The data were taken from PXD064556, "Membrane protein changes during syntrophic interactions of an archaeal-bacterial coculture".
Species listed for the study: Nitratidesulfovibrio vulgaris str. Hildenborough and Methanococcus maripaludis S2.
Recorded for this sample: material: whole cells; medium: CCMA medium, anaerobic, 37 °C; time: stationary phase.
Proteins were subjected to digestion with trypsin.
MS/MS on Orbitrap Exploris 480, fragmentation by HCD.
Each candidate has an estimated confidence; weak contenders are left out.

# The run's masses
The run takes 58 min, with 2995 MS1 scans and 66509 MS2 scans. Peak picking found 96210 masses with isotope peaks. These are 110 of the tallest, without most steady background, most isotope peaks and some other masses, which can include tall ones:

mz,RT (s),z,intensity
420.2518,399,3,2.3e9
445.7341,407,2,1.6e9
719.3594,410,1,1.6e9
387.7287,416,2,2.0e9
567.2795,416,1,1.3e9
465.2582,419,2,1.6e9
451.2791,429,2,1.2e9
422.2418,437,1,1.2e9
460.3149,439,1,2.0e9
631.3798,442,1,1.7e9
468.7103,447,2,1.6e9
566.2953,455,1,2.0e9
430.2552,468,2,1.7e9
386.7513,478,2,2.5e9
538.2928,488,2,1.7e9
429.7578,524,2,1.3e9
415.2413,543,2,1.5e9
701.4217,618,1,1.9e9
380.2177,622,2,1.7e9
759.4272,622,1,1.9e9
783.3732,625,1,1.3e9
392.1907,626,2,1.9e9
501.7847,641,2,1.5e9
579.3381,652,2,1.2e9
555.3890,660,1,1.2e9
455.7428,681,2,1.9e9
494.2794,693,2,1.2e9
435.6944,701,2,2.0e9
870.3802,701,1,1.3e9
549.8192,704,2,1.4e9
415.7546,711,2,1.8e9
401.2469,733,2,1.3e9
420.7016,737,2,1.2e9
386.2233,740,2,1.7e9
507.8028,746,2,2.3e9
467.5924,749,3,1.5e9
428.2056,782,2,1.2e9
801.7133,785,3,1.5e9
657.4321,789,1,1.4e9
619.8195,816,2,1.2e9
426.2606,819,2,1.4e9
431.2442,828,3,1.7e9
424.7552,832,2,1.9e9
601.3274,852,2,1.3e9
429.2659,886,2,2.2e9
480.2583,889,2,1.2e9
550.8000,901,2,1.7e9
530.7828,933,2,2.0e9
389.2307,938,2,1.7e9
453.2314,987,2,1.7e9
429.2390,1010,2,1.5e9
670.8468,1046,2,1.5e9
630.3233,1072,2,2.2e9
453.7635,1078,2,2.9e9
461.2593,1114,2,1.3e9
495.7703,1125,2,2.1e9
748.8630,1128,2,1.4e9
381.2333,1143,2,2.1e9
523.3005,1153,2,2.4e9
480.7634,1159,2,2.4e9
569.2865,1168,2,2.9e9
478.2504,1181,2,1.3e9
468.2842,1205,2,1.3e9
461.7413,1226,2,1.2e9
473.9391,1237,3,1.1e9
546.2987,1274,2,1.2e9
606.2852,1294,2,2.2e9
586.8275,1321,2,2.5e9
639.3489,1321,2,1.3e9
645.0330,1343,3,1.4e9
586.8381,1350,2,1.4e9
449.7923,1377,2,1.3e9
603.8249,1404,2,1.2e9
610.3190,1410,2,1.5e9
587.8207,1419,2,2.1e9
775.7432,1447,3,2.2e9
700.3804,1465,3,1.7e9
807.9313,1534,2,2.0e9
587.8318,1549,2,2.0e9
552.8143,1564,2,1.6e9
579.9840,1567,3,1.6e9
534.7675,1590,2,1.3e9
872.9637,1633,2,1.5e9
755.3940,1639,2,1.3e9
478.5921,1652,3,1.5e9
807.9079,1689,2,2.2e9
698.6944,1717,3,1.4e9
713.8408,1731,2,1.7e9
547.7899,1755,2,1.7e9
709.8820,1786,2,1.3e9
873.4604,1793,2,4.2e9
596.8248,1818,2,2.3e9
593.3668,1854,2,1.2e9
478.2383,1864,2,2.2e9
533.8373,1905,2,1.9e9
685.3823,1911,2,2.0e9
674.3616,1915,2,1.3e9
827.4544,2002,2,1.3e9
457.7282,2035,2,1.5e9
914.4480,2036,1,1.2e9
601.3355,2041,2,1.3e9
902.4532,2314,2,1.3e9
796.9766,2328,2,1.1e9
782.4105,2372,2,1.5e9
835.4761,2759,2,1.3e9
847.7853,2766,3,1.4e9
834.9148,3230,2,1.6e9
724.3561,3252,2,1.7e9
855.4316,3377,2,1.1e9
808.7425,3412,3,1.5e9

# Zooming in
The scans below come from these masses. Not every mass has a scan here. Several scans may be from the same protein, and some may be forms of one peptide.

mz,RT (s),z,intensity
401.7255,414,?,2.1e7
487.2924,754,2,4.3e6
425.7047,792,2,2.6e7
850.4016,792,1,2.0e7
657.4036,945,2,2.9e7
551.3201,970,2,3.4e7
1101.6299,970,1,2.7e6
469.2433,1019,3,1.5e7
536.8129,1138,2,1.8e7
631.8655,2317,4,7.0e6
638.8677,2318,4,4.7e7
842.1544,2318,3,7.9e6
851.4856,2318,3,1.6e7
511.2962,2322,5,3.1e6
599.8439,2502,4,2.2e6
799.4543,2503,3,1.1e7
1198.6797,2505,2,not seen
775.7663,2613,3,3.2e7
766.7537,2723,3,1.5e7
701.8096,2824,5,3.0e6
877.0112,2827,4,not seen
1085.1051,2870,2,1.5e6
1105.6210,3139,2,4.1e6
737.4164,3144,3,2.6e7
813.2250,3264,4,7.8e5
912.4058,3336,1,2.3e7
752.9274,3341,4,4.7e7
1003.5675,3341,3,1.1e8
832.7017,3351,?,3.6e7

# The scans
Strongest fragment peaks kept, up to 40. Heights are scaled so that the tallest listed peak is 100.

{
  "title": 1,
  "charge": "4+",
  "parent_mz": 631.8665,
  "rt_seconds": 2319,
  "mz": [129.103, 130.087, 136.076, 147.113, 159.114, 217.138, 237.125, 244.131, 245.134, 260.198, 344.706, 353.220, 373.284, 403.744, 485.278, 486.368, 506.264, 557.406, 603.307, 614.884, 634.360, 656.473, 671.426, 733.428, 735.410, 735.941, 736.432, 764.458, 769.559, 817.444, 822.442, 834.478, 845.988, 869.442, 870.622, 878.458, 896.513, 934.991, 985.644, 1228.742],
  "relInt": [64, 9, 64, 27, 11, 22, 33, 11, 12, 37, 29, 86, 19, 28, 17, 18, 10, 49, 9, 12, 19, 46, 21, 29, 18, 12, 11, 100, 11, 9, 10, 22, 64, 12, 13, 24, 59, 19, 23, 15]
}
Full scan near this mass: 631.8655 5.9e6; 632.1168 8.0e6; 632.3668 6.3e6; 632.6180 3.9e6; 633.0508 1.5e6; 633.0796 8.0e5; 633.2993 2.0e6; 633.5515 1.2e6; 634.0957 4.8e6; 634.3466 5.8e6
Shortlist:
1) KVKDYVTYGEIDKDTLVALILK - 99%
Protein: Large ribosomal subunit protein uL30 (rpl30, Q6LXD2, Methanococcus maripaludis)
Assigned peaks:
m/z 129.103: y1-H2O
m/z 130.087: y1-NH3
m/z 136.076: immonium Y
m/z 147.113: y1
m/z 244.131: int. KD
m/z 260.198: y2
m/z 373.284: y3
m/z 486.368: y4
m/z 506.264: int. VKDY
m/z 557.406: y5
m/z 614.884: y11 2+
m/z 634.360: b5
m/z 656.473: y6
m/z 671.426: y12 2+
m/z 733.428: b6
m/z 735.941: y13 2+
m/z 764.458: y14 2+
m/z 769.559: y7
m/z 817.444: b7-NH3
m/z 834.478: b7
m/z 845.988: y15 2+
m/z 869.442: b15-H2O 2+
m/z 896.513: y16 2+
m/z 934.991: b16 2+
m/z 985.644: y9

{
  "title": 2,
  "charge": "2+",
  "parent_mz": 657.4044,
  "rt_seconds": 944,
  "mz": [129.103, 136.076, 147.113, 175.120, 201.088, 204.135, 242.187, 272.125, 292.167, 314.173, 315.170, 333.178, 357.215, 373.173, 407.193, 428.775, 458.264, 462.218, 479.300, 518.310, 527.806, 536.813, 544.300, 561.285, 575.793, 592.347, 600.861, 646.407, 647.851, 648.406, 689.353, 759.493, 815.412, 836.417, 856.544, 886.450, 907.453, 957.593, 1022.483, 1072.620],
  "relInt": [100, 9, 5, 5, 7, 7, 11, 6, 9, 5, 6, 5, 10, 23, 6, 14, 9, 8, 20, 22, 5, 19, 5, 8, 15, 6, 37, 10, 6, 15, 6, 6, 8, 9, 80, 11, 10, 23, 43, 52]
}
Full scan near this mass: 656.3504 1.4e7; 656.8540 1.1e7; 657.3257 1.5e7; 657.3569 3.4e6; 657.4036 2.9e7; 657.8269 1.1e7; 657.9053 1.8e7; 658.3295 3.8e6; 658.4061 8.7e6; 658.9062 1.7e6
Shortlist:
1) IKDTPIKPVFR - 50%
2) IKDTPLKPVFR - 50%
Protein: Large ribosomal subunit protein uL30 (rpl30, Q6LXD2, Methanococcus maripaludis)
Assigned peaks (best match):
m/z 175.120: y1
m/z 242.187: b2
m/z 357.215: b3
m/z 428.775: y7 2+
m/z 458.264: b4
m/z 479.300: y8 2+
m/z 518.310: y4
m/z 527.806: y9-H2O 2+
m/z 536.813: y9 2+
m/z 592.347: y10-NH3 2+
m/z 600.861: y10 2+
m/z 646.407: y5
m/z 759.493: y6
m/z 856.544: y7
m/z 957.593: y8
m/z 1072.620: y9
Likely also present: YKDAFQVEEGK, charge 2, m/z 657.33; its peaks: y1 147.113, y2 204.135, b2 292.167, y3 333.178, b3 407.193, y4 462.218, y6 689.353, y7 836.417, y8 907.453, y9 1022.483

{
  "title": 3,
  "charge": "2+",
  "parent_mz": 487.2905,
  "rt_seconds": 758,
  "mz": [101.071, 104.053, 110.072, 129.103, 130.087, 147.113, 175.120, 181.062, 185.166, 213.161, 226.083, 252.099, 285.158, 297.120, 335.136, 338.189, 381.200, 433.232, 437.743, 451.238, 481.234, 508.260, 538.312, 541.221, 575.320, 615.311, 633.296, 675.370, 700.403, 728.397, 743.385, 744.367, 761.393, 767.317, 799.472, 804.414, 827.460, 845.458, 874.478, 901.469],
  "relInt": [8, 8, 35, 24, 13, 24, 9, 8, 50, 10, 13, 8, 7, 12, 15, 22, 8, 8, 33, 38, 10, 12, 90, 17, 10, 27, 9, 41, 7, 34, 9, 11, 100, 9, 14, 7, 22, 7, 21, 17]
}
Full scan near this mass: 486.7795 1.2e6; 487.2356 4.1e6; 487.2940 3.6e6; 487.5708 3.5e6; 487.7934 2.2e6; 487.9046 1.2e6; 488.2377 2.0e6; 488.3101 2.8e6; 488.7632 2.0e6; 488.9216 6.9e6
Shortlist:
1) RLSEELVK - 55%
Protein: Large ribosomal subunit protein uL30 (rpl30, Q6LXD2, Methanococcus maripaludis), if the peptide is right
Assigned peaks:
m/z 129.103: y1-H2O
m/z 130.087: y1-NH3
m/z 147.113: y1
m/z 615.311: b5
m/z 700.403: a6
m/z 728.397: b6
m/z 799.472: y7-H2O
m/z 827.460: b7

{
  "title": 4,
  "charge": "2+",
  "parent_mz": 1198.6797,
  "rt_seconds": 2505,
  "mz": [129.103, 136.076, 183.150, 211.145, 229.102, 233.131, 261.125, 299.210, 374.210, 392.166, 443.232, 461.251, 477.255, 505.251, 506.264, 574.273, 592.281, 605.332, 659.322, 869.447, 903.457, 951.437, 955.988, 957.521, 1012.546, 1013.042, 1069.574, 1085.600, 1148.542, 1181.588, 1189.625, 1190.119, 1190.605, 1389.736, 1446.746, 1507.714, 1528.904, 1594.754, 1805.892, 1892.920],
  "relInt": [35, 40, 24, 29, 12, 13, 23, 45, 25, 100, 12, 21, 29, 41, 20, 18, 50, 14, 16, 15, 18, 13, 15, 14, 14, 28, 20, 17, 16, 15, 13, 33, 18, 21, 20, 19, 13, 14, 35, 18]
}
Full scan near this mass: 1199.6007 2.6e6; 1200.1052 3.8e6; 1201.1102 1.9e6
Shortlist:
1) VKDYVTYGEIDKDTLVALILK - 90%
Protein: Large ribosomal subunit protein uL30 (rpl30, Q6LXD2, Methanococcus maripaludis)
Assigned peaks:
m/z 129.103: y1-H2O
m/z 136.076: immonium Y
m/z 211.145: b2-NH3
m/z 506.264: b4
m/z 605.332: b5
m/z 869.447: b7
m/z 955.988: b17 2+
m/z 1012.546: b18 2+
m/z 1013.042: b18 2+ M+1

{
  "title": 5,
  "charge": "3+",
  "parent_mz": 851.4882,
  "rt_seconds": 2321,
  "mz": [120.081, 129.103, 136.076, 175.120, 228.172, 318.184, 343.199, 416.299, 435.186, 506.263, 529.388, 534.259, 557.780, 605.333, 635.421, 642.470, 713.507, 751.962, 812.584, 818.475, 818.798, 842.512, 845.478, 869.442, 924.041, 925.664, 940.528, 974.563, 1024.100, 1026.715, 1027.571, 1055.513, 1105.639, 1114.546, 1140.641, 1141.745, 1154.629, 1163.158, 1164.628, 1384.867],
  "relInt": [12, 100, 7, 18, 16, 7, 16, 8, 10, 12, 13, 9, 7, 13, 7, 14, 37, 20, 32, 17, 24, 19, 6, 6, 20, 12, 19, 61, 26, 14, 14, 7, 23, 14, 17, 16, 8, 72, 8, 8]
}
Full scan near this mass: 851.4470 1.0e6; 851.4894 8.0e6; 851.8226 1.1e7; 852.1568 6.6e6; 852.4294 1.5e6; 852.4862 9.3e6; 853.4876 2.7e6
Against scan 4, this peptide measures about 156.10 Da heavier. Shared peaks include that scan's b4, b5 and b7.
Shortlist:
1) VKDYVTYGEIDKDTLVALILKR - 99%
Protein: Large ribosomal subunit protein uL30 (rpl30, Q6LXD2, Methanococcus maripaludis)
Assigned peaks:
m/z 136.076: immonium Y
m/z 175.120: y1
m/z 228.172: b2
m/z 343.199: b3
m/z 416.299: y3
m/z 506.263: b4
m/z 529.388: y4
m/z 605.333: b5
m/z 635.421: y11 2+
m/z 642.470: y5
m/z 713.507: y6
m/z 812.584: y7
m/z 842.512: y15 2+
m/z 845.478: p-H2O 3+
m/z 869.442: b7
m/z 924.041: y16 2+
m/z 925.664: y8
m/z 974.563: y17 2+
m/z 1024.100: y18 2+
m/z 1026.715: y9
m/z 1055.513: b9
m/z 1105.639: y19 2+
m/z 1141.745: y10
m/z 1154.629: y20-NH3 2+
m/z 1163.158: y20 2+
m/z 1384.867: y12

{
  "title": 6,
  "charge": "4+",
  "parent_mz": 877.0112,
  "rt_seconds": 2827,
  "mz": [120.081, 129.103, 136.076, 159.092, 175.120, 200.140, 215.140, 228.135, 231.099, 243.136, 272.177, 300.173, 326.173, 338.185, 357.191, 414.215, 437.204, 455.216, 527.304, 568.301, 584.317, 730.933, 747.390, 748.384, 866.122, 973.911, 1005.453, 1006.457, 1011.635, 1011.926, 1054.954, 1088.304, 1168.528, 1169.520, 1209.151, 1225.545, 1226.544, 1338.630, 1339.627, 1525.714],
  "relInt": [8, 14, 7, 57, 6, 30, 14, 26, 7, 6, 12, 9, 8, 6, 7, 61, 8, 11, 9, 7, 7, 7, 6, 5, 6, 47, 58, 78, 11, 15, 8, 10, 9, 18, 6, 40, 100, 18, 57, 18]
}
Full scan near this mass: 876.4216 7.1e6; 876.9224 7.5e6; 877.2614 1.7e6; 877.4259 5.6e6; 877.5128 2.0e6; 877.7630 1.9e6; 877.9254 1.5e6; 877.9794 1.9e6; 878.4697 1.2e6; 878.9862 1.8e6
Shortlist:
1) ELTELPVEELAEKVIAGEIKIKDTPIKPVFR - 60%
Protein: Large ribosomal subunit protein uL30 (rpl30, Q6LXD2, Methanococcus maripaludis), if the peptide is right
Assigned peaks:
m/z 120.081: immonium F
m/z 175.120: y1
m/z 215.140: a2
m/z 243.136: b2
m/z 326.173: b3-H2O
m/z 455.216: b4-H2O
m/z 568.301: b5-H2O
m/z 973.911: y26 3+
m/z 1088.304: y29 3+

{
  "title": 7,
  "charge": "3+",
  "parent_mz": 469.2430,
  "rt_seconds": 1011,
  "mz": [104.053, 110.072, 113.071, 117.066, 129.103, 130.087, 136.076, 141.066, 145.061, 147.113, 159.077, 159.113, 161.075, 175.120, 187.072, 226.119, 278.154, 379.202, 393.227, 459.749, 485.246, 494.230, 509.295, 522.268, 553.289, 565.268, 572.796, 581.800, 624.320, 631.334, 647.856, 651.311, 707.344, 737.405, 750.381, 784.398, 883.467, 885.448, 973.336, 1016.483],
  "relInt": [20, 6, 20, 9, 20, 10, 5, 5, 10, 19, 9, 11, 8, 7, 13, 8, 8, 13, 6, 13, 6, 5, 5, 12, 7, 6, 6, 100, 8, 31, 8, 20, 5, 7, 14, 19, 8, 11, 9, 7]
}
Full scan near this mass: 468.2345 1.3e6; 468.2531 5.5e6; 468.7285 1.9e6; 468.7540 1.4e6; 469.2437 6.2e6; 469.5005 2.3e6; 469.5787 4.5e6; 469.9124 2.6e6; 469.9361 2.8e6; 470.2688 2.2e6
Shortlist:
1) GSVGVRGDIADTMK - 99%
Protein: Large ribosomal subunit protein uL30 (rpl30, Q6LXD2, Methanococcus maripaludis)
Assigned peaks:
m/z 104.053: immonium M
m/z 117.066: a2
m/z 129.103: y1-H2O
m/z 130.087: y1-NH3
m/z 145.061: b2
m/z 147.113: y1
m/z 159.077: int. AD-CO
m/z 187.072: int. AD
m/z 226.119: b3-H2O
m/z 278.154: y2
m/z 379.202: y3
m/z 494.230: y4
m/z 553.289: y10 2+
m/z 565.268: y5
m/z 572.796: y11-H2O 2+
m/z 581.800: y11 2+
m/z 631.334: y12 2+

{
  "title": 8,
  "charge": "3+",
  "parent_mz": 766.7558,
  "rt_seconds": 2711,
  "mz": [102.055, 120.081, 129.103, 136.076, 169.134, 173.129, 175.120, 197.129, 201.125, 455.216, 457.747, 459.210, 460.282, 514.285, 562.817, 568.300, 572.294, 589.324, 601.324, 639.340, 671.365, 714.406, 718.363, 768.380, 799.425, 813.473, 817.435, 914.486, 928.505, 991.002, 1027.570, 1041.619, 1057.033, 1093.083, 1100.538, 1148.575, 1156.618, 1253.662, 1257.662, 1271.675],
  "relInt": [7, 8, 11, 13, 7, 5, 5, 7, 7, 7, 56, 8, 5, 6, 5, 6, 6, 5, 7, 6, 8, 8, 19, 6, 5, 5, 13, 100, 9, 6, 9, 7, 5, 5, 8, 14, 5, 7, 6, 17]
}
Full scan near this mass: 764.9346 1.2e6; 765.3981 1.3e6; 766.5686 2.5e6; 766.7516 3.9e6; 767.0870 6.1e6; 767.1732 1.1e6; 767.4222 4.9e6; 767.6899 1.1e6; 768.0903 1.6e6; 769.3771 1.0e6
Shortlist:
1) LSEELVKELTELPVEELAEK - 99%
Protein: Large ribosomal subunit protein uL30 (rpl30, Q6LXD2, Methanococcus maripaludis)
Assigned peaks:
m/z 102.055: immonium E
m/z 129.103: y1-H2O
m/z 169.134: int. PV-CO
m/z 173.129: a2
m/z 197.129: int. PV
m/z 201.125: b2
m/z 455.216: int. PVEE
m/z 457.747: y8 2+
m/z 459.210: b4
m/z 460.282: y4
m/z 514.285: y9 2+
m/z 562.817: b10-H2O 2+
m/z 568.300: int. PVEEL
m/z 572.294: b5
m/z 589.324: y5
m/z 639.340: int. PVEELA
m/z 671.365: b6
m/z 718.363: y6
m/z 799.425: y7-H2O
m/z 817.435: y7
m/z 914.486: y8
m/z 928.505: b8
m/z 1027.570: y9
m/z 1093.083: y19 2+
m/z 1156.618: y10
m/z 1253.662: b11-H2O
m/z 1257.662: y11
m/z 1271.675: b11

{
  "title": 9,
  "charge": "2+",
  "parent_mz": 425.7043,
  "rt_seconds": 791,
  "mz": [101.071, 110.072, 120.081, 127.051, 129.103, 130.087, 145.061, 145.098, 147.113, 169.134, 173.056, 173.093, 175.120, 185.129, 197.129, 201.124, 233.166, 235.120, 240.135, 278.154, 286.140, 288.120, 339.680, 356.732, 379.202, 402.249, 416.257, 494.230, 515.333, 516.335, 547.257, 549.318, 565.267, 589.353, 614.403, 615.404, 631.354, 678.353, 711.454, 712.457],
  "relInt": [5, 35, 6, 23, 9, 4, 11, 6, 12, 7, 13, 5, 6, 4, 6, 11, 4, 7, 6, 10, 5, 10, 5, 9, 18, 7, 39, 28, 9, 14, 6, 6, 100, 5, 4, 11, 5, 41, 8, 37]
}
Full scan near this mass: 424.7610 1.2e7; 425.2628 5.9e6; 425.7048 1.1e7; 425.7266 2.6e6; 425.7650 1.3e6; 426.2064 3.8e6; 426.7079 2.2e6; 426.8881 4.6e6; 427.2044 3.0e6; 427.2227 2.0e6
Compared with scan 7, this peptide measures about 555.31 Da lighter. Shared peaks include that scan's y1, y2, y3, y4 and y5.
Shortlist:
1) GDIADTMK - 99%
Protein: Large ribosomal subunit protein uL30 (rpl30, Q6LXD2, Methanococcus maripaludis)
Assigned peaks:
m/z 129.103: y1-H2O
m/z 130.087: y1-NH3
m/z 145.061: a2
m/z 147.113: y1
m/z 173.056: b2
m/z 185.129: int. IA
m/z 278.154: y2
m/z 286.140: b3
m/z 288.120: int. ADT
m/z 339.680: y6 2+
m/z 379.202: y3
m/z 494.230: y4
m/z 547.257: y5-H2O
m/z 565.267: y5
m/z 678.353: y6
Likely also present: HPVIGIGR, charge 2, m/z 424.76; its peaks: y1 175.120, b2 235.120, y4 402.249, y5 515.333, y6 614.403, y7 711.454

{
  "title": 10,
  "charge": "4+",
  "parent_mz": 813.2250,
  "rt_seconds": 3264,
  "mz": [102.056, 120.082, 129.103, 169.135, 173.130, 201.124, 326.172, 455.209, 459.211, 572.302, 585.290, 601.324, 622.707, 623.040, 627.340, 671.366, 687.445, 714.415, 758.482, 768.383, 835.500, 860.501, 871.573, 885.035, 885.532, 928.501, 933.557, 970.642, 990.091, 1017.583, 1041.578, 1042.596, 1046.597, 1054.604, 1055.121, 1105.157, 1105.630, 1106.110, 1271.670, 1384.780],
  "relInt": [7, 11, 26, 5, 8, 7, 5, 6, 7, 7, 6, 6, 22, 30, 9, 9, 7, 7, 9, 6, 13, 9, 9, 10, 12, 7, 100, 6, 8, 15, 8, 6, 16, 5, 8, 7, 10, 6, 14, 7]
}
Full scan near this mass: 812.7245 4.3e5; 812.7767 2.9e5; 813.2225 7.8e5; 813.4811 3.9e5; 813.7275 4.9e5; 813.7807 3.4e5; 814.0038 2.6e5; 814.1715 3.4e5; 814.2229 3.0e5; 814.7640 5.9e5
Compared with scan 8, this peptide measures about 951.63 Da heavier. Shared peaks include that scan's b2, b4, b5, b6, b8 and b11. Moved by the same mass, divided by the ion's charge: that scan's y8 2+ to 933.557 (y17 2+ here), y9 2+ to 990.091 (y18 2+ here).
Shortlist:
1) LSEELVKELTELPVEELAEKVIAGEIKIK - 99%
Protein: Large ribosomal subunit protein uL30 (rpl30, Q6LXD2, Methanococcus maripaludis)
Assigned peaks:
m/z 102.056: immonium E
m/z 129.103: y1-H2O
m/z 173.130: a2
m/z 201.124: b2
m/z 326.172: int. PVE
m/z 459.211: b4
m/z 572.302: b5
m/z 622.707: y17 3+
m/z 623.040: y17 3+ M+1
m/z 627.340: b11-H2O 2+
m/z 671.366: b6
m/z 687.445: y6
m/z 758.482: y7
m/z 835.500: y15 2+
m/z 860.501: y23 3+
m/z 871.573: y8
m/z 885.035: y16 2+
m/z 885.532: y16 2+ M+1
m/z 928.501: b8
m/z 933.557: y17 2+
m/z 970.642: y9
m/z 990.091: y18 2+
m/z 1041.578: b9
m/z 1054.604: y19 2+
m/z 1105.157: y20 2+
m/z 1271.670: b11
m/z 1384.780: b12

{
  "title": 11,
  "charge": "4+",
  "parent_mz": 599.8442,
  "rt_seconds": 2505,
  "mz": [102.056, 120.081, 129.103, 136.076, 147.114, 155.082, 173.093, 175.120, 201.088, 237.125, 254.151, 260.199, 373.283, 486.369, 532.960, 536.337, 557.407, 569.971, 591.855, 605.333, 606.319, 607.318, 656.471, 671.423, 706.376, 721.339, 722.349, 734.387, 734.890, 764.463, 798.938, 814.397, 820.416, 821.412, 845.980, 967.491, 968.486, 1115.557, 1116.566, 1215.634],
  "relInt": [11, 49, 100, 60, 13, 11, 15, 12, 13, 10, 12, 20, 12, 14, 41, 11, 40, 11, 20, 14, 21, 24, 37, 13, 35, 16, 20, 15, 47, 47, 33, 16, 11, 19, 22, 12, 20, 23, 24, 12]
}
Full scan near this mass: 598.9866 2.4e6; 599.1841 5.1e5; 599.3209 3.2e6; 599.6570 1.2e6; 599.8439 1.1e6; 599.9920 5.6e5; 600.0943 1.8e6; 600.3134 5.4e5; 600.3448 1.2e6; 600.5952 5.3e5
Against scan 1, this peptide measures about 128.09 Da lighter. Recurring here: that scan's y2, y3, y4, y5, y6, y12 2+, y14 2+ and y15 2+. Shifted by that mass: that scan's b6 to 605.333 (b5 here), b7 to 706.376 (b6 here).
Shortlist:
1) VKDYVTYGEIDKDTLVALILK - 99%
Protein: Large ribosomal subunit protein uL30 (rpl30, Q6LXD2, Methanococcus maripaludis)
Assigned peaks:
m/z 102.056: immonium E
m/z 129.103: y1-H2O
m/z 136.076: immonium Y
m/z 147.114: y1
m/z 260.199: y2
m/z 373.283: y3
m/z 486.369: y4
m/z 557.407: y5
m/z 605.333: b5
m/z 656.471: y6
m/z 671.423: y12 2+
m/z 706.376: b6
m/z 764.463: y14 2+
m/z 814.397: b14 2+
m/z 845.980: y15 2+

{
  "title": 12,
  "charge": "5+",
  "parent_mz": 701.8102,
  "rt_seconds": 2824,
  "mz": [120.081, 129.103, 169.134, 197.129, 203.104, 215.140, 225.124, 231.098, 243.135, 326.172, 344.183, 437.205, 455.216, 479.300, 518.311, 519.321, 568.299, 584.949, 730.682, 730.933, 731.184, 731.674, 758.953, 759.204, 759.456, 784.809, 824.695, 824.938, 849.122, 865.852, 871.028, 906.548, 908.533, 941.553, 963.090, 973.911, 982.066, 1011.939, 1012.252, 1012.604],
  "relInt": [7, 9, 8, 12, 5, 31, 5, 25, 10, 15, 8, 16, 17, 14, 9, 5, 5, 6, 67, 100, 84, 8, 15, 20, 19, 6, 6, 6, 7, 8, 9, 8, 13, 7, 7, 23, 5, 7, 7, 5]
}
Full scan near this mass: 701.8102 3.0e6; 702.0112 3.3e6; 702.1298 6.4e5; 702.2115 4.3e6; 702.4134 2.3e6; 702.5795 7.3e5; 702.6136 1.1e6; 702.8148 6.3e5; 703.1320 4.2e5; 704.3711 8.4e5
Shortlist:
1) ELTELPVEELAEKVIAGEIKIKDTPIKPVFR - 90%
Protein: Large ribosomal subunit protein uL30 (rpl30, Q6LXD2, Methanococcus maripaludis)
Assigned peaks:
m/z 120.081: immonium F
m/z 215.140: a2
m/z 225.124: b2-H2O
m/z 243.135: b2
m/z 326.172: b3-H2O
m/z 344.183: b3
m/z 455.216: b4-H2O
m/z 479.300: y8 2+
m/z 518.311: y4
m/z 568.299: b5-H2O
m/z 784.809: y21 3+
m/z 871.028: y15 2+
m/z 906.548: y16 2+
m/z 908.533: y24 3+
m/z 941.553: y25 3+
m/z 963.090: y17 2+
m/z 973.911: y26 3+

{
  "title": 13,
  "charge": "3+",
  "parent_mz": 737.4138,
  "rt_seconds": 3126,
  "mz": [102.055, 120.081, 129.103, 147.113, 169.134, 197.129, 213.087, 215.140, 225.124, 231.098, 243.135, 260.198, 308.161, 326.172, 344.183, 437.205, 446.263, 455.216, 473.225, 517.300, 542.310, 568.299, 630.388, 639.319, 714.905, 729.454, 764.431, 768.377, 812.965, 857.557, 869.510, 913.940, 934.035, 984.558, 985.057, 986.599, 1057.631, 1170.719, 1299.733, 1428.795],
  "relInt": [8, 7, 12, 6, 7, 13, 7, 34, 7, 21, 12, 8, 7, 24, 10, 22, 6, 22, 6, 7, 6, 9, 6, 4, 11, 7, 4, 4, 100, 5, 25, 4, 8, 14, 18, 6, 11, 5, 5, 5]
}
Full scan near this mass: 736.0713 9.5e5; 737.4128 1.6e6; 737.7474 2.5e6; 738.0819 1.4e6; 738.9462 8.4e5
Shortlist:
1) ELTELPVEELAEKVIAGEIK - 99%
Protein: Large ribosomal subunit protein uL30 (rpl30, Q6LXD2, Methanococcus maripaludis)
Assigned peaks:
m/z 102.055: a1
m/z 129.103: y1-H2O
m/z 147.113: y1
m/z 169.134: int. PV-CO
m/z 197.129: int. PV
m/z 213.087: int. TE-H2O
m/z 215.140: a2
m/z 225.124: b2-H2O
m/z 231.098: int. TE
m/z 243.135: b2
m/z 260.198: y2
m/z 326.172: b3-H2O
m/z 344.183: b3
m/z 446.263: y4
m/z 455.216: b4-H2O
m/z 473.225: b4
m/z 517.300: y5
m/z 568.299: b5-H2O
m/z 630.388: y6
m/z 714.905: y13 2+
m/z 729.454: y7
m/z 764.431: y14 2+
m/z 812.965: y15 2+
m/z 857.557: y8
m/z 869.510: y16 2+
m/z 934.035: y17 2+
m/z 984.558: y18 2+
m/z 985.057: y18 2+ M+1
m/z 986.599: y9
m/z 1057.631: y10
m/z 1170.719: y11
m/z 1428.795: y13

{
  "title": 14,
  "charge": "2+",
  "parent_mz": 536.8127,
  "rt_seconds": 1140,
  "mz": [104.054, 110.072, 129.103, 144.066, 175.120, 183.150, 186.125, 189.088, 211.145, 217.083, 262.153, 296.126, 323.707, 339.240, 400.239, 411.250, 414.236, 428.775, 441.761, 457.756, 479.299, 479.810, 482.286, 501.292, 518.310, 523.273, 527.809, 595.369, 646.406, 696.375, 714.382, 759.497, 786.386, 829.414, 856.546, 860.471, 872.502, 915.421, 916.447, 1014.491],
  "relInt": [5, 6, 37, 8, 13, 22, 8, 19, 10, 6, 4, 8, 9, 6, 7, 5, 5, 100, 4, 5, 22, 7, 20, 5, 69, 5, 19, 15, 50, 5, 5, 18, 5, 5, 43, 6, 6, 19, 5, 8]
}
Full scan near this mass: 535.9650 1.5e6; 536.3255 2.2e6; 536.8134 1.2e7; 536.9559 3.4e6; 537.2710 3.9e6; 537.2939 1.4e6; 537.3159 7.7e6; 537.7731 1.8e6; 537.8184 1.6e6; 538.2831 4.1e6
Shortlist:
1) DTPIKPVFR - 50%
2) DTPLKPVFR - 50%
Protein: Large ribosomal subunit protein uL30 (rpl30, Q6LXD2, Methanococcus maripaludis)
Assigned peaks (best match):
m/z 175.120: y1
m/z 183.150: int. PI-CO
m/z 189.088: a2
m/z 211.145: int. PI
m/z 217.083: b2
m/z 296.126: b3-H2O
m/z 323.707: y5 2+
m/z 339.240: int. PIK
m/z 428.775: y7 2+
m/z 479.299: y8 2+
m/z 518.310: y4
m/z 527.809: p-H2O 2+
m/z 646.406: y5
m/z 759.497: y6
m/z 856.546: y7

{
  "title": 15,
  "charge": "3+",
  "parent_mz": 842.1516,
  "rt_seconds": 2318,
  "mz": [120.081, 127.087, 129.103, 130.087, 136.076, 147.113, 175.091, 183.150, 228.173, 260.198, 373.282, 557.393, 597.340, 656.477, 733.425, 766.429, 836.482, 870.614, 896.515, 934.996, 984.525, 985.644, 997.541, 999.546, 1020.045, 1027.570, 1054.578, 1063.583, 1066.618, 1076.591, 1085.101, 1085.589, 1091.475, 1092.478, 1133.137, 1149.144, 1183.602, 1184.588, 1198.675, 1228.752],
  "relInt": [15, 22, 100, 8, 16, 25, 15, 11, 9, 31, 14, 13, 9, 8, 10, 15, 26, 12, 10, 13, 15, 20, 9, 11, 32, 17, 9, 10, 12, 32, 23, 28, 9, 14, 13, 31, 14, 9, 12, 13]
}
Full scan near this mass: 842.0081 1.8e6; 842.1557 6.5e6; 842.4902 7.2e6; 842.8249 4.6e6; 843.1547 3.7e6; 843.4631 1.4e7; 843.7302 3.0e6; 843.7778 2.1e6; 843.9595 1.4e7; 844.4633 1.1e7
The same neutral mass as scan 1, in a different charge state and at about the same time. The peaks in common include scan 1's b16 2+, y1, y2, y3, y5, y6, y9 and y16 2+.
Shortlist:
1) KVKDYVTYGEIDKDTLVALILK - 99%
Protein: Large ribosomal subunit protein uL30 (rpl30, Q6LXD2, Methanococcus maripaludis)
Assigned peaks:
m/z 129.103: y1-H2O
m/z 130.087: y1-NH3
m/z 136.076: immonium Y
m/z 147.113: y1
m/z 228.173: b2
m/z 260.198: y2
m/z 373.282: y3
m/z 557.393: y5
m/z 656.477: y6
m/z 733.425: b6
m/z 766.429: y20 3+
m/z 836.482: p-NH3 3+
m/z 870.614: y8
m/z 896.515: y16 2+
m/z 934.996: b16 2+
m/z 984.525: b17 2+
m/z 985.644: y9
m/z 997.541: b8
m/z 1020.045: b18 2+
m/z 1027.570: y18 2+
m/z 1054.578: b9
m/z 1076.591: b19 2+
m/z 1085.101: y19 2+
m/z 1133.137: b20 2+
m/z 1149.144: y20 2+
m/z 1183.602: b10
m/z 1198.675: y21 2+
m/z 1228.752: y11

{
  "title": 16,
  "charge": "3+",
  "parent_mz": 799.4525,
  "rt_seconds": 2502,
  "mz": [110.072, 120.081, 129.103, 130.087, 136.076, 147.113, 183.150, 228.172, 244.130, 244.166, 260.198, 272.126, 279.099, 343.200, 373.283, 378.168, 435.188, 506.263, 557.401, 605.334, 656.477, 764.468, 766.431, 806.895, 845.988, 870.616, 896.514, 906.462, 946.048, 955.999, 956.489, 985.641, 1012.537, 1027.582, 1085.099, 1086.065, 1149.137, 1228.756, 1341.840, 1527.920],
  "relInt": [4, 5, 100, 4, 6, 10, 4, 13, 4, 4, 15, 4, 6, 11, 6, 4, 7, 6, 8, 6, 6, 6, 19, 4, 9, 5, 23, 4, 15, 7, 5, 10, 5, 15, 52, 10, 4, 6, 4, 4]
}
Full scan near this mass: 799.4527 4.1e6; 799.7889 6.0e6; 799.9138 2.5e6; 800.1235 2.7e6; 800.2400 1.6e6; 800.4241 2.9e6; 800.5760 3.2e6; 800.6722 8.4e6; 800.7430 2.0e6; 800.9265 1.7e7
The same neutral mass as scan 4, at another charge and at about the same time. Recurring here: that scan's b4, b5, b17 2+ and b18 2+.
Shortlist:
1) VKDYVTYGEIDKDTLVALILK - 99%
Protein: Large ribosomal subunit protein uL30 (rpl30, Q6LXD2, Methanococcus maripaludis)
Assigned peaks:
m/z 129.103: y1-H2O
m/z 130.087: y1-NH3
m/z 136.076: immonium Y
m/z 147.113: y1
m/z 228.172: b2
m/z 244.130: int. KD
m/z 260.198: y2
m/z 279.099: int. DY
m/z 343.200: b3
m/z 373.283: y3
m/z 378.168: int. DYV
m/z 506.263: b4
m/z 557.401: y5
m/z 605.334: b5
m/z 656.477: y6
m/z 764.468: y14 2+
m/z 766.431: y20 3+
m/z 845.988: y15 2+
m/z 870.616: y8
m/z 896.514: y16 2+
m/z 946.048: y17 2+
m/z 955.999: b17 2+
m/z 985.641: y9
m/z 1012.537: b18 2+
m/z 1027.582: y18 2+
m/z 1085.099: y19 2+
m/z 1149.137: y20 2+
m/z 1228.756: y11
m/z 1341.840: y12
m/z 1527.920: y14

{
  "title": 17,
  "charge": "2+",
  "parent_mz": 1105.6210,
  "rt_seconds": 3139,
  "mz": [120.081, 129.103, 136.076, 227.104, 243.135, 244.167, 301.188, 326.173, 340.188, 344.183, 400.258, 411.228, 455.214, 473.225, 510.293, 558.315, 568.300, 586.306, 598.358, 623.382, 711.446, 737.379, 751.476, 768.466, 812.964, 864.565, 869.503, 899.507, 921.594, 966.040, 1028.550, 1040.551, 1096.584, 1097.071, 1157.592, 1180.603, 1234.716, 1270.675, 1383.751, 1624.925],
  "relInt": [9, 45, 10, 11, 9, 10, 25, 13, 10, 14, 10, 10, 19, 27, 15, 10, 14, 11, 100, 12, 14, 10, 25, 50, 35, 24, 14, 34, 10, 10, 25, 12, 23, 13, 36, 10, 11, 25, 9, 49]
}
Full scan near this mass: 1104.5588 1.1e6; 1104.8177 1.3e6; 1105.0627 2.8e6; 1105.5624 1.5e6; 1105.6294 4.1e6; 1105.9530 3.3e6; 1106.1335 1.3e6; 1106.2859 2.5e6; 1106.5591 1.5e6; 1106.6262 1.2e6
Same neutral mass as scan 13, in a different charge state and at about the same time. Recurring here: scan 13's b2, b3, b4, y15 2+ and y16 2+.
Shortlist:
1) ELTELPVEELAEKVIAGEIK - 60%
Protein: Large ribosomal subunit protein uL30 (rpl30, Q6LXD2, Methanococcus maripaludis), if the peptide is right
Assigned peaks:
m/z 129.103: y1-H2O
m/z 243.135: b2
m/z 326.173: b3-H2O
m/z 340.188: int. ELP
m/z 344.183: b3
m/z 455.214: b4-H2O
m/z 473.225: b4
m/z 558.315: a5
m/z 568.300: b5-H2O
m/z 586.306: b5
m/z 711.446: y7-H2O
m/z 812.964: y15 2+
m/z 869.503: y16 2+
m/z 1624.925: y15
Likely also present: IKPEIAVIGPESPLGVGASDLLEEMGIPTVGPK, charge 3, m/z 1105.28; its peaks: y2 244.167, y3 301.188, y4 400.258, y6 598.358, b7 751.476, y8 768.466, b8 864.565, y9 899.507, y10 1028.550, y11 1157.592, b12 1234.716, y12 1270.675, y13 1383.751

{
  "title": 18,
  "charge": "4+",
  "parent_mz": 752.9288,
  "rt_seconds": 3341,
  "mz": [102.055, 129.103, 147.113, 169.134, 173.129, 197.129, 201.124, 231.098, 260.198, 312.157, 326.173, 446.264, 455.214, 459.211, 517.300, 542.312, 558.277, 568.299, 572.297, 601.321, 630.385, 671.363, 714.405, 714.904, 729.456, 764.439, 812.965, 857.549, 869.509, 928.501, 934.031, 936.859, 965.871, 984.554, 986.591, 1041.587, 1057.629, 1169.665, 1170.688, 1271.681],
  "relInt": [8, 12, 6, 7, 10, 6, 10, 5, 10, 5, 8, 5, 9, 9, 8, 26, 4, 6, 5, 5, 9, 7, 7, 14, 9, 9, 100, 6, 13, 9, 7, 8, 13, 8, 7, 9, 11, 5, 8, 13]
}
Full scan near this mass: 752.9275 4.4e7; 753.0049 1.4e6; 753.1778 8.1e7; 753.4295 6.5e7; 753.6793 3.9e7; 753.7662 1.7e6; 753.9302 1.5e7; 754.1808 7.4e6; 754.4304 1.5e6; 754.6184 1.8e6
Relative to scan 10, this peptide measures about 241.18 Da lighter. The peaks in common include that scan's b2, b4, b5, b6, b8, b9 and b11. Moved by the same mass, divided by the ion's charge: scan 10's y6 to 446.264 (y4 here), y7 to 517.300 (y5 here), y8 to 630.385 (y6 here), y9 to 729.456 (y7 here), y15 2+ to 714.904 (y13 2+ here).
Shortlist:
1) LSEELVKELTELPVEELAEKVIAGEIK - 99%
Protein: Large ribosomal subunit protein uL30 (rpl30, Q6LXD2, Methanococcus maripaludis)
Assigned peaks:
m/z 102.055: immonium E
m/z 129.103: y1-H2O
m/z 147.113: y1
m/z 169.134: int. PV-CO
m/z 173.129: a2
m/z 197.129: int. PV
m/z 201.124: b2
m/z 231.098: int. TE
m/z 260.198: y2
m/z 312.157: b3-H2O
m/z 326.173: int. PVE
m/z 446.264: y4
m/z 455.214: int. PVEE
m/z 459.211: b4
m/z 517.300: y5
m/z 542.312: y15 3+
m/z 568.299: int. PVEEL
m/z 572.297: b5
m/z 630.385: y6
m/z 671.363: b6
m/z 714.904: y13 2+
m/z 729.456: y7
m/z 764.439: y14 2+
m/z 812.965: y15 2+
m/z 857.549: y8
m/z 869.509: y16 2+
m/z 928.501: b8
m/z 934.031: y17 2+
m/z 936.859: y25 3+
m/z 965.871: y26 3+
m/z 984.554: y18 2+
m/z 986.591: y9
m/z 1041.587: b9
m/z 1057.629: y10
m/z 1169.665: y21 2+
m/z 1271.681: b11

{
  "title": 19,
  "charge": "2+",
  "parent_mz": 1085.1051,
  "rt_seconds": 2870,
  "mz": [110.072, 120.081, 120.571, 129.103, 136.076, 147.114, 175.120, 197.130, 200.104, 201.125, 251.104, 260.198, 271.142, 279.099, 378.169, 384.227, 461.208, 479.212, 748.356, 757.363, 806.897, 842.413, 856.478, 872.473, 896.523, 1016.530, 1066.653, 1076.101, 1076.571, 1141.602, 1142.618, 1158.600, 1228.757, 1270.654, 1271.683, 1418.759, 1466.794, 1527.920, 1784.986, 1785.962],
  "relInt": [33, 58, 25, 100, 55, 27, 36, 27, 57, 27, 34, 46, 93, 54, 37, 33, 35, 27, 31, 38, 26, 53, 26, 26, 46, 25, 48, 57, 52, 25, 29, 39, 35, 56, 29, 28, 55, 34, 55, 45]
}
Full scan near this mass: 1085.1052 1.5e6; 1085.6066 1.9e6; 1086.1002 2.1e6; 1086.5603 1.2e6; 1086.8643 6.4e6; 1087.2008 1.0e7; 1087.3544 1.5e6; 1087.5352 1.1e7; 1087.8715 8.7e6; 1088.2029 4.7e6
Relative to scan 16, the neutral mass is about 227.14 Da lighter. Shared peaks include scan 16's y1, y2, y11, y14 and y16 2+. Moved by the same mass, divided by the ion's charge: scan 16's b17 2+ to 842.413 (b15 2+ here).
Shortlist:
1) DYVTYGEIDKDTLVALILK - 90%
Protein: Large ribosomal subunit protein uL30 (rpl30, Q6LXD2, Methanococcus maripaludis)
Assigned peaks:
m/z 129.103: y1-H2O
m/z 136.076: immonium Y
m/z 147.114: y1
m/z 201.125: int. VT
m/z 251.104: a2
m/z 260.198: y2
m/z 279.099: b2
m/z 378.169: b3
m/z 461.208: b4-H2O
m/z 479.212: b4
m/z 748.356: b13-H2O 2+
m/z 757.363: b13 2+
m/z 806.897: b14 2+
m/z 842.413: b15 2+
m/z 896.523: y16 2+
m/z 1076.101: p-H2O 2+
m/z 1076.571: p-NH3 2+
m/z 1228.757: y11
m/z 1527.920: y14

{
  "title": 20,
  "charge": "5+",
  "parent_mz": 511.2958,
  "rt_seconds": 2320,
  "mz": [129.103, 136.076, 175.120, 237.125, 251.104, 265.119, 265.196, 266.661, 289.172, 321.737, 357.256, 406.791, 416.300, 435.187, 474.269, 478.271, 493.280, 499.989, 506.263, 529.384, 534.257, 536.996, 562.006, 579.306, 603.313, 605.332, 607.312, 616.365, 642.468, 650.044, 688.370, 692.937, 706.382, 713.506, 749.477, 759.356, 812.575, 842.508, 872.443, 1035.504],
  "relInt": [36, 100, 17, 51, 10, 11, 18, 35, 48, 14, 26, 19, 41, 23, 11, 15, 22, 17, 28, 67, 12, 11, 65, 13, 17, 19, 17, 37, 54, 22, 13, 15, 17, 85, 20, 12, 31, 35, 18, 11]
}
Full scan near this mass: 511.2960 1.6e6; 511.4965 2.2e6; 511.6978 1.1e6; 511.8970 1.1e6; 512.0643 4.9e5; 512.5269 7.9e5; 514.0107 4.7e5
Same neutral mass as scan 5, in a different charge state and at about the same time. The peaks in common include that scan's b5, y1, y3, y4, y5, y6, y7 and y15 2+.
Shortlist:
1) VKDYVTYGEIDKDTLVALILKR - 98%
Protein: Large ribosomal subunit protein uL30 (rpl30, Q6LXD2, Methanococcus maripaludis)
Assigned peaks:
m/z 136.076: immonium Y
m/z 175.120: y1
m/z 237.125: int. TY-CO
m/z 265.119: int. TY
m/z 265.196: y4 2+
m/z 321.737: y5 2+
m/z 357.256: y6 2+
m/z 406.791: y7 2+
m/z 416.300: y3
m/z 478.271: a4
m/z 499.989: y13 3+
m/z 506.263: b4
m/z 529.384: y4
m/z 562.006: y15 3+
m/z 605.332: b5
m/z 616.365: y16 3+
m/z 642.468: y5
m/z 650.044: y17 3+
m/z 688.370: b6-H2O
m/z 692.937: y12 2+
m/z 706.382: b6
m/z 713.506: y6
m/z 749.477: y13 2+
m/z 812.575: y7
m/z 842.508: y15 2+

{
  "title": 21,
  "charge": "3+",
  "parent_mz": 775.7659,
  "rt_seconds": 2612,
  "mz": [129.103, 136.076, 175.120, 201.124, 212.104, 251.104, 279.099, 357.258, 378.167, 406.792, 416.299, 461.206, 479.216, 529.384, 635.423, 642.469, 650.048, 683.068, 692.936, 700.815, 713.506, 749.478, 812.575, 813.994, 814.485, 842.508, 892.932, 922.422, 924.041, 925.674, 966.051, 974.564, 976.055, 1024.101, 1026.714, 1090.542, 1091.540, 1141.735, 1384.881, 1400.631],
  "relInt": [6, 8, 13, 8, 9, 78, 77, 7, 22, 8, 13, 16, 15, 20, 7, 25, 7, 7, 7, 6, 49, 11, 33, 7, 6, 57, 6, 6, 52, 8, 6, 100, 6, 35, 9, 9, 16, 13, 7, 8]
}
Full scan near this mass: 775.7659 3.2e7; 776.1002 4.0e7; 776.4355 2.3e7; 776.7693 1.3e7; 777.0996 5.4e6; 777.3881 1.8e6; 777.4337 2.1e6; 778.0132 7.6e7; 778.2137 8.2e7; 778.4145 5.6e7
Compared with scan 19, the neutral mass is about 156.08 Da heavier. Recurring here: scan 19's b2, b3 and b4. Shifted by that mass, divided by the ion's charge: scan 19's y16 2+ to 974.564 (y17 2+ here).
Shortlist:
1) DYVTYGEIDKDTLVALILKR - 99%
Protein: Large ribosomal subunit protein uL30 (rpl30, Q6LXD2, Methanococcus maripaludis)
Assigned peaks:
m/z 136.076: immonium Y
m/z 175.120: y1
m/z 201.124: int. VT
m/z 251.104: a2
m/z 279.099: b2
m/z 357.258: y6 2+
m/z 378.167: b3
m/z 406.792: y7 2+
m/z 416.299: y3
m/z 461.206: b4-H2O
m/z 479.216: b4
m/z 529.384: y4
m/z 635.423: y11 2+
m/z 642.469: y5
m/z 650.048: y17 3+
m/z 683.068: y18 3+
m/z 692.936: y12 2+
m/z 700.815: b12 2+
m/z 713.506: y6
m/z 749.478: y13 2+
m/z 812.575: y7
m/z 813.994: y14 2+
m/z 842.508: y15 2+
m/z 924.041: y16 2+
m/z 966.051: y17-NH3 2+
m/z 974.564: y17 2+
m/z 1024.101: y18 2+
m/z 1026.714: y9
m/z 1141.735: y10
m/z 1400.631: b12

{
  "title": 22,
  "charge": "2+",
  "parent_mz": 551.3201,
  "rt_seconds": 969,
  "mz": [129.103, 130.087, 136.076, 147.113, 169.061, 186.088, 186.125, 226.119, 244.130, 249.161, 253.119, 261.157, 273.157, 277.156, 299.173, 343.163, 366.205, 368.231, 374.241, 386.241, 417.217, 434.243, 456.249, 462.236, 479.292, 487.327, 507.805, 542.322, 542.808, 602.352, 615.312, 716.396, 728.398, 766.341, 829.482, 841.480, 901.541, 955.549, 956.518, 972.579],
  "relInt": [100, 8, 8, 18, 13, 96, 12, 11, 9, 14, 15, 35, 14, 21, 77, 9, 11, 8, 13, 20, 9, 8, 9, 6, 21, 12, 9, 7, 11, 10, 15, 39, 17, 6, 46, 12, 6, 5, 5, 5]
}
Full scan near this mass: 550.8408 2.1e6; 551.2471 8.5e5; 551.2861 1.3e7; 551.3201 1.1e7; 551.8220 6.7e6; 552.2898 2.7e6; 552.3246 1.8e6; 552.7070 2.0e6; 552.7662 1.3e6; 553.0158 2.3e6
Shortlist:
1) SGKINDLLNK - 99%
Protein: Large ribosomal subunit protein uL30 (rpl30, Q6LXD2, Methanococcus maripaludis)
Assigned peaks:
m/z 129.103: y1-H2O
m/z 130.087: y1-NH3
m/z 147.113: y1
m/z 186.125: int. GK
m/z 244.130: y2-NH3
m/z 261.157: y2
m/z 273.157: b3
m/z 343.163: int. IND
m/z 368.231: b4-H2O
m/z 374.241: y3
m/z 386.241: b4
m/z 456.249: int. INDL
m/z 479.292: y8 2+
m/z 487.327: y4
m/z 507.805: y9 2+
m/z 542.808: p-NH3 2+
m/z 602.352: y5
m/z 615.312: b6
m/z 716.396: y6
m/z 728.398: b7
m/z 829.482: y7
m/z 841.480: b8

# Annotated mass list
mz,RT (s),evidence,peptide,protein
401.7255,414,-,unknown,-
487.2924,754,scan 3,RLSEELVK (uncertain),"rpl30, if the peptide is right"
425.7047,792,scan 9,GDIADTMK,rpl30
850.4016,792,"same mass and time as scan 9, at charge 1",GDIADTMK,rpl30
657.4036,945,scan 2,IKDTPIKPVFR (I or L uncertain),rpl30
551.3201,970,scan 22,SGKINDLLNK,rpl30
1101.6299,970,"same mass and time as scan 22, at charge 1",SGKINDLLNK,rpl30
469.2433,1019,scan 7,GSVGVRGDIADTMK,rpl30
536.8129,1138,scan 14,DTPIKPVFR (I or L uncertain),rpl30
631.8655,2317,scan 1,KVKDYVTYGEIDKDTLVALILK,rpl30
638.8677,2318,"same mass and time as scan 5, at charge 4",VKDYVTYGEIDKDTLVALILKR,rpl30
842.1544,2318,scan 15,KVKDYVTYGEIDKDTLVALILK,rpl30
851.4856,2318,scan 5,VKDYVTYGEIDKDTLVALILKR,rpl30
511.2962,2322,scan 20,VKDYVTYGEIDKDTLVALILKR,rpl30
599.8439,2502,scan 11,VKDYVTYGEIDKDTLVALILK,rpl30
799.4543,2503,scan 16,VKDYVTYGEIDKDTLVALILK,rpl30
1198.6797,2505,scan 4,VKDYVTYGEIDKDTLVALILK,rpl30
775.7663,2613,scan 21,DYVTYGEIDKDTLVALILKR,rpl30
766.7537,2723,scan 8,LSEELVKELTELPVEELAEK,rpl30
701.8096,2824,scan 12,ELTELPVEELAEKVIAGEIKIKDTPIKPVFR,rpl30
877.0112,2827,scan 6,ELTELPVEELAEKVIAGEIKIKDTPIKPVFR (uncertain),"rpl30, if the peptide is right"
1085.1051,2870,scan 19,DYVTYGEIDKDTLVALILK,rpl30
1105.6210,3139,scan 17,ELTELPVEELAEKVIAGEIK (uncertain),"rpl30, if the peptide is right"
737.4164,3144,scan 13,ELTELPVEELAEKVIAGEIK,rpl30
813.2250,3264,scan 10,LSEELVKELTELPVEELAEKVIAGEIKIK,rpl30
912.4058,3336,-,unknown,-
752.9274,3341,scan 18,LSEELVKELTELPVEELAEKVIAGEIK,rpl30
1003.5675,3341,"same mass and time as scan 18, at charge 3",LSEELVKELTELPVEELAEKVIAGEIK,rpl30
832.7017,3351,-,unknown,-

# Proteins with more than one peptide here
- Scans 1, 2, 4, 5, 7, 8, 9, 10, 11, 12, 13, 14, 15, 16, 18, 19, 20, 21 and 22: 15 peptides of Large ribosomal subunit protein uL30 (rpl30, Q6LXD2, Methanococcus maripaludis). These scans cover residues 10-23, 48-70, 79-116 and 143-152 of its 154 residues. Scans 3, 6 and 17 may belong here too.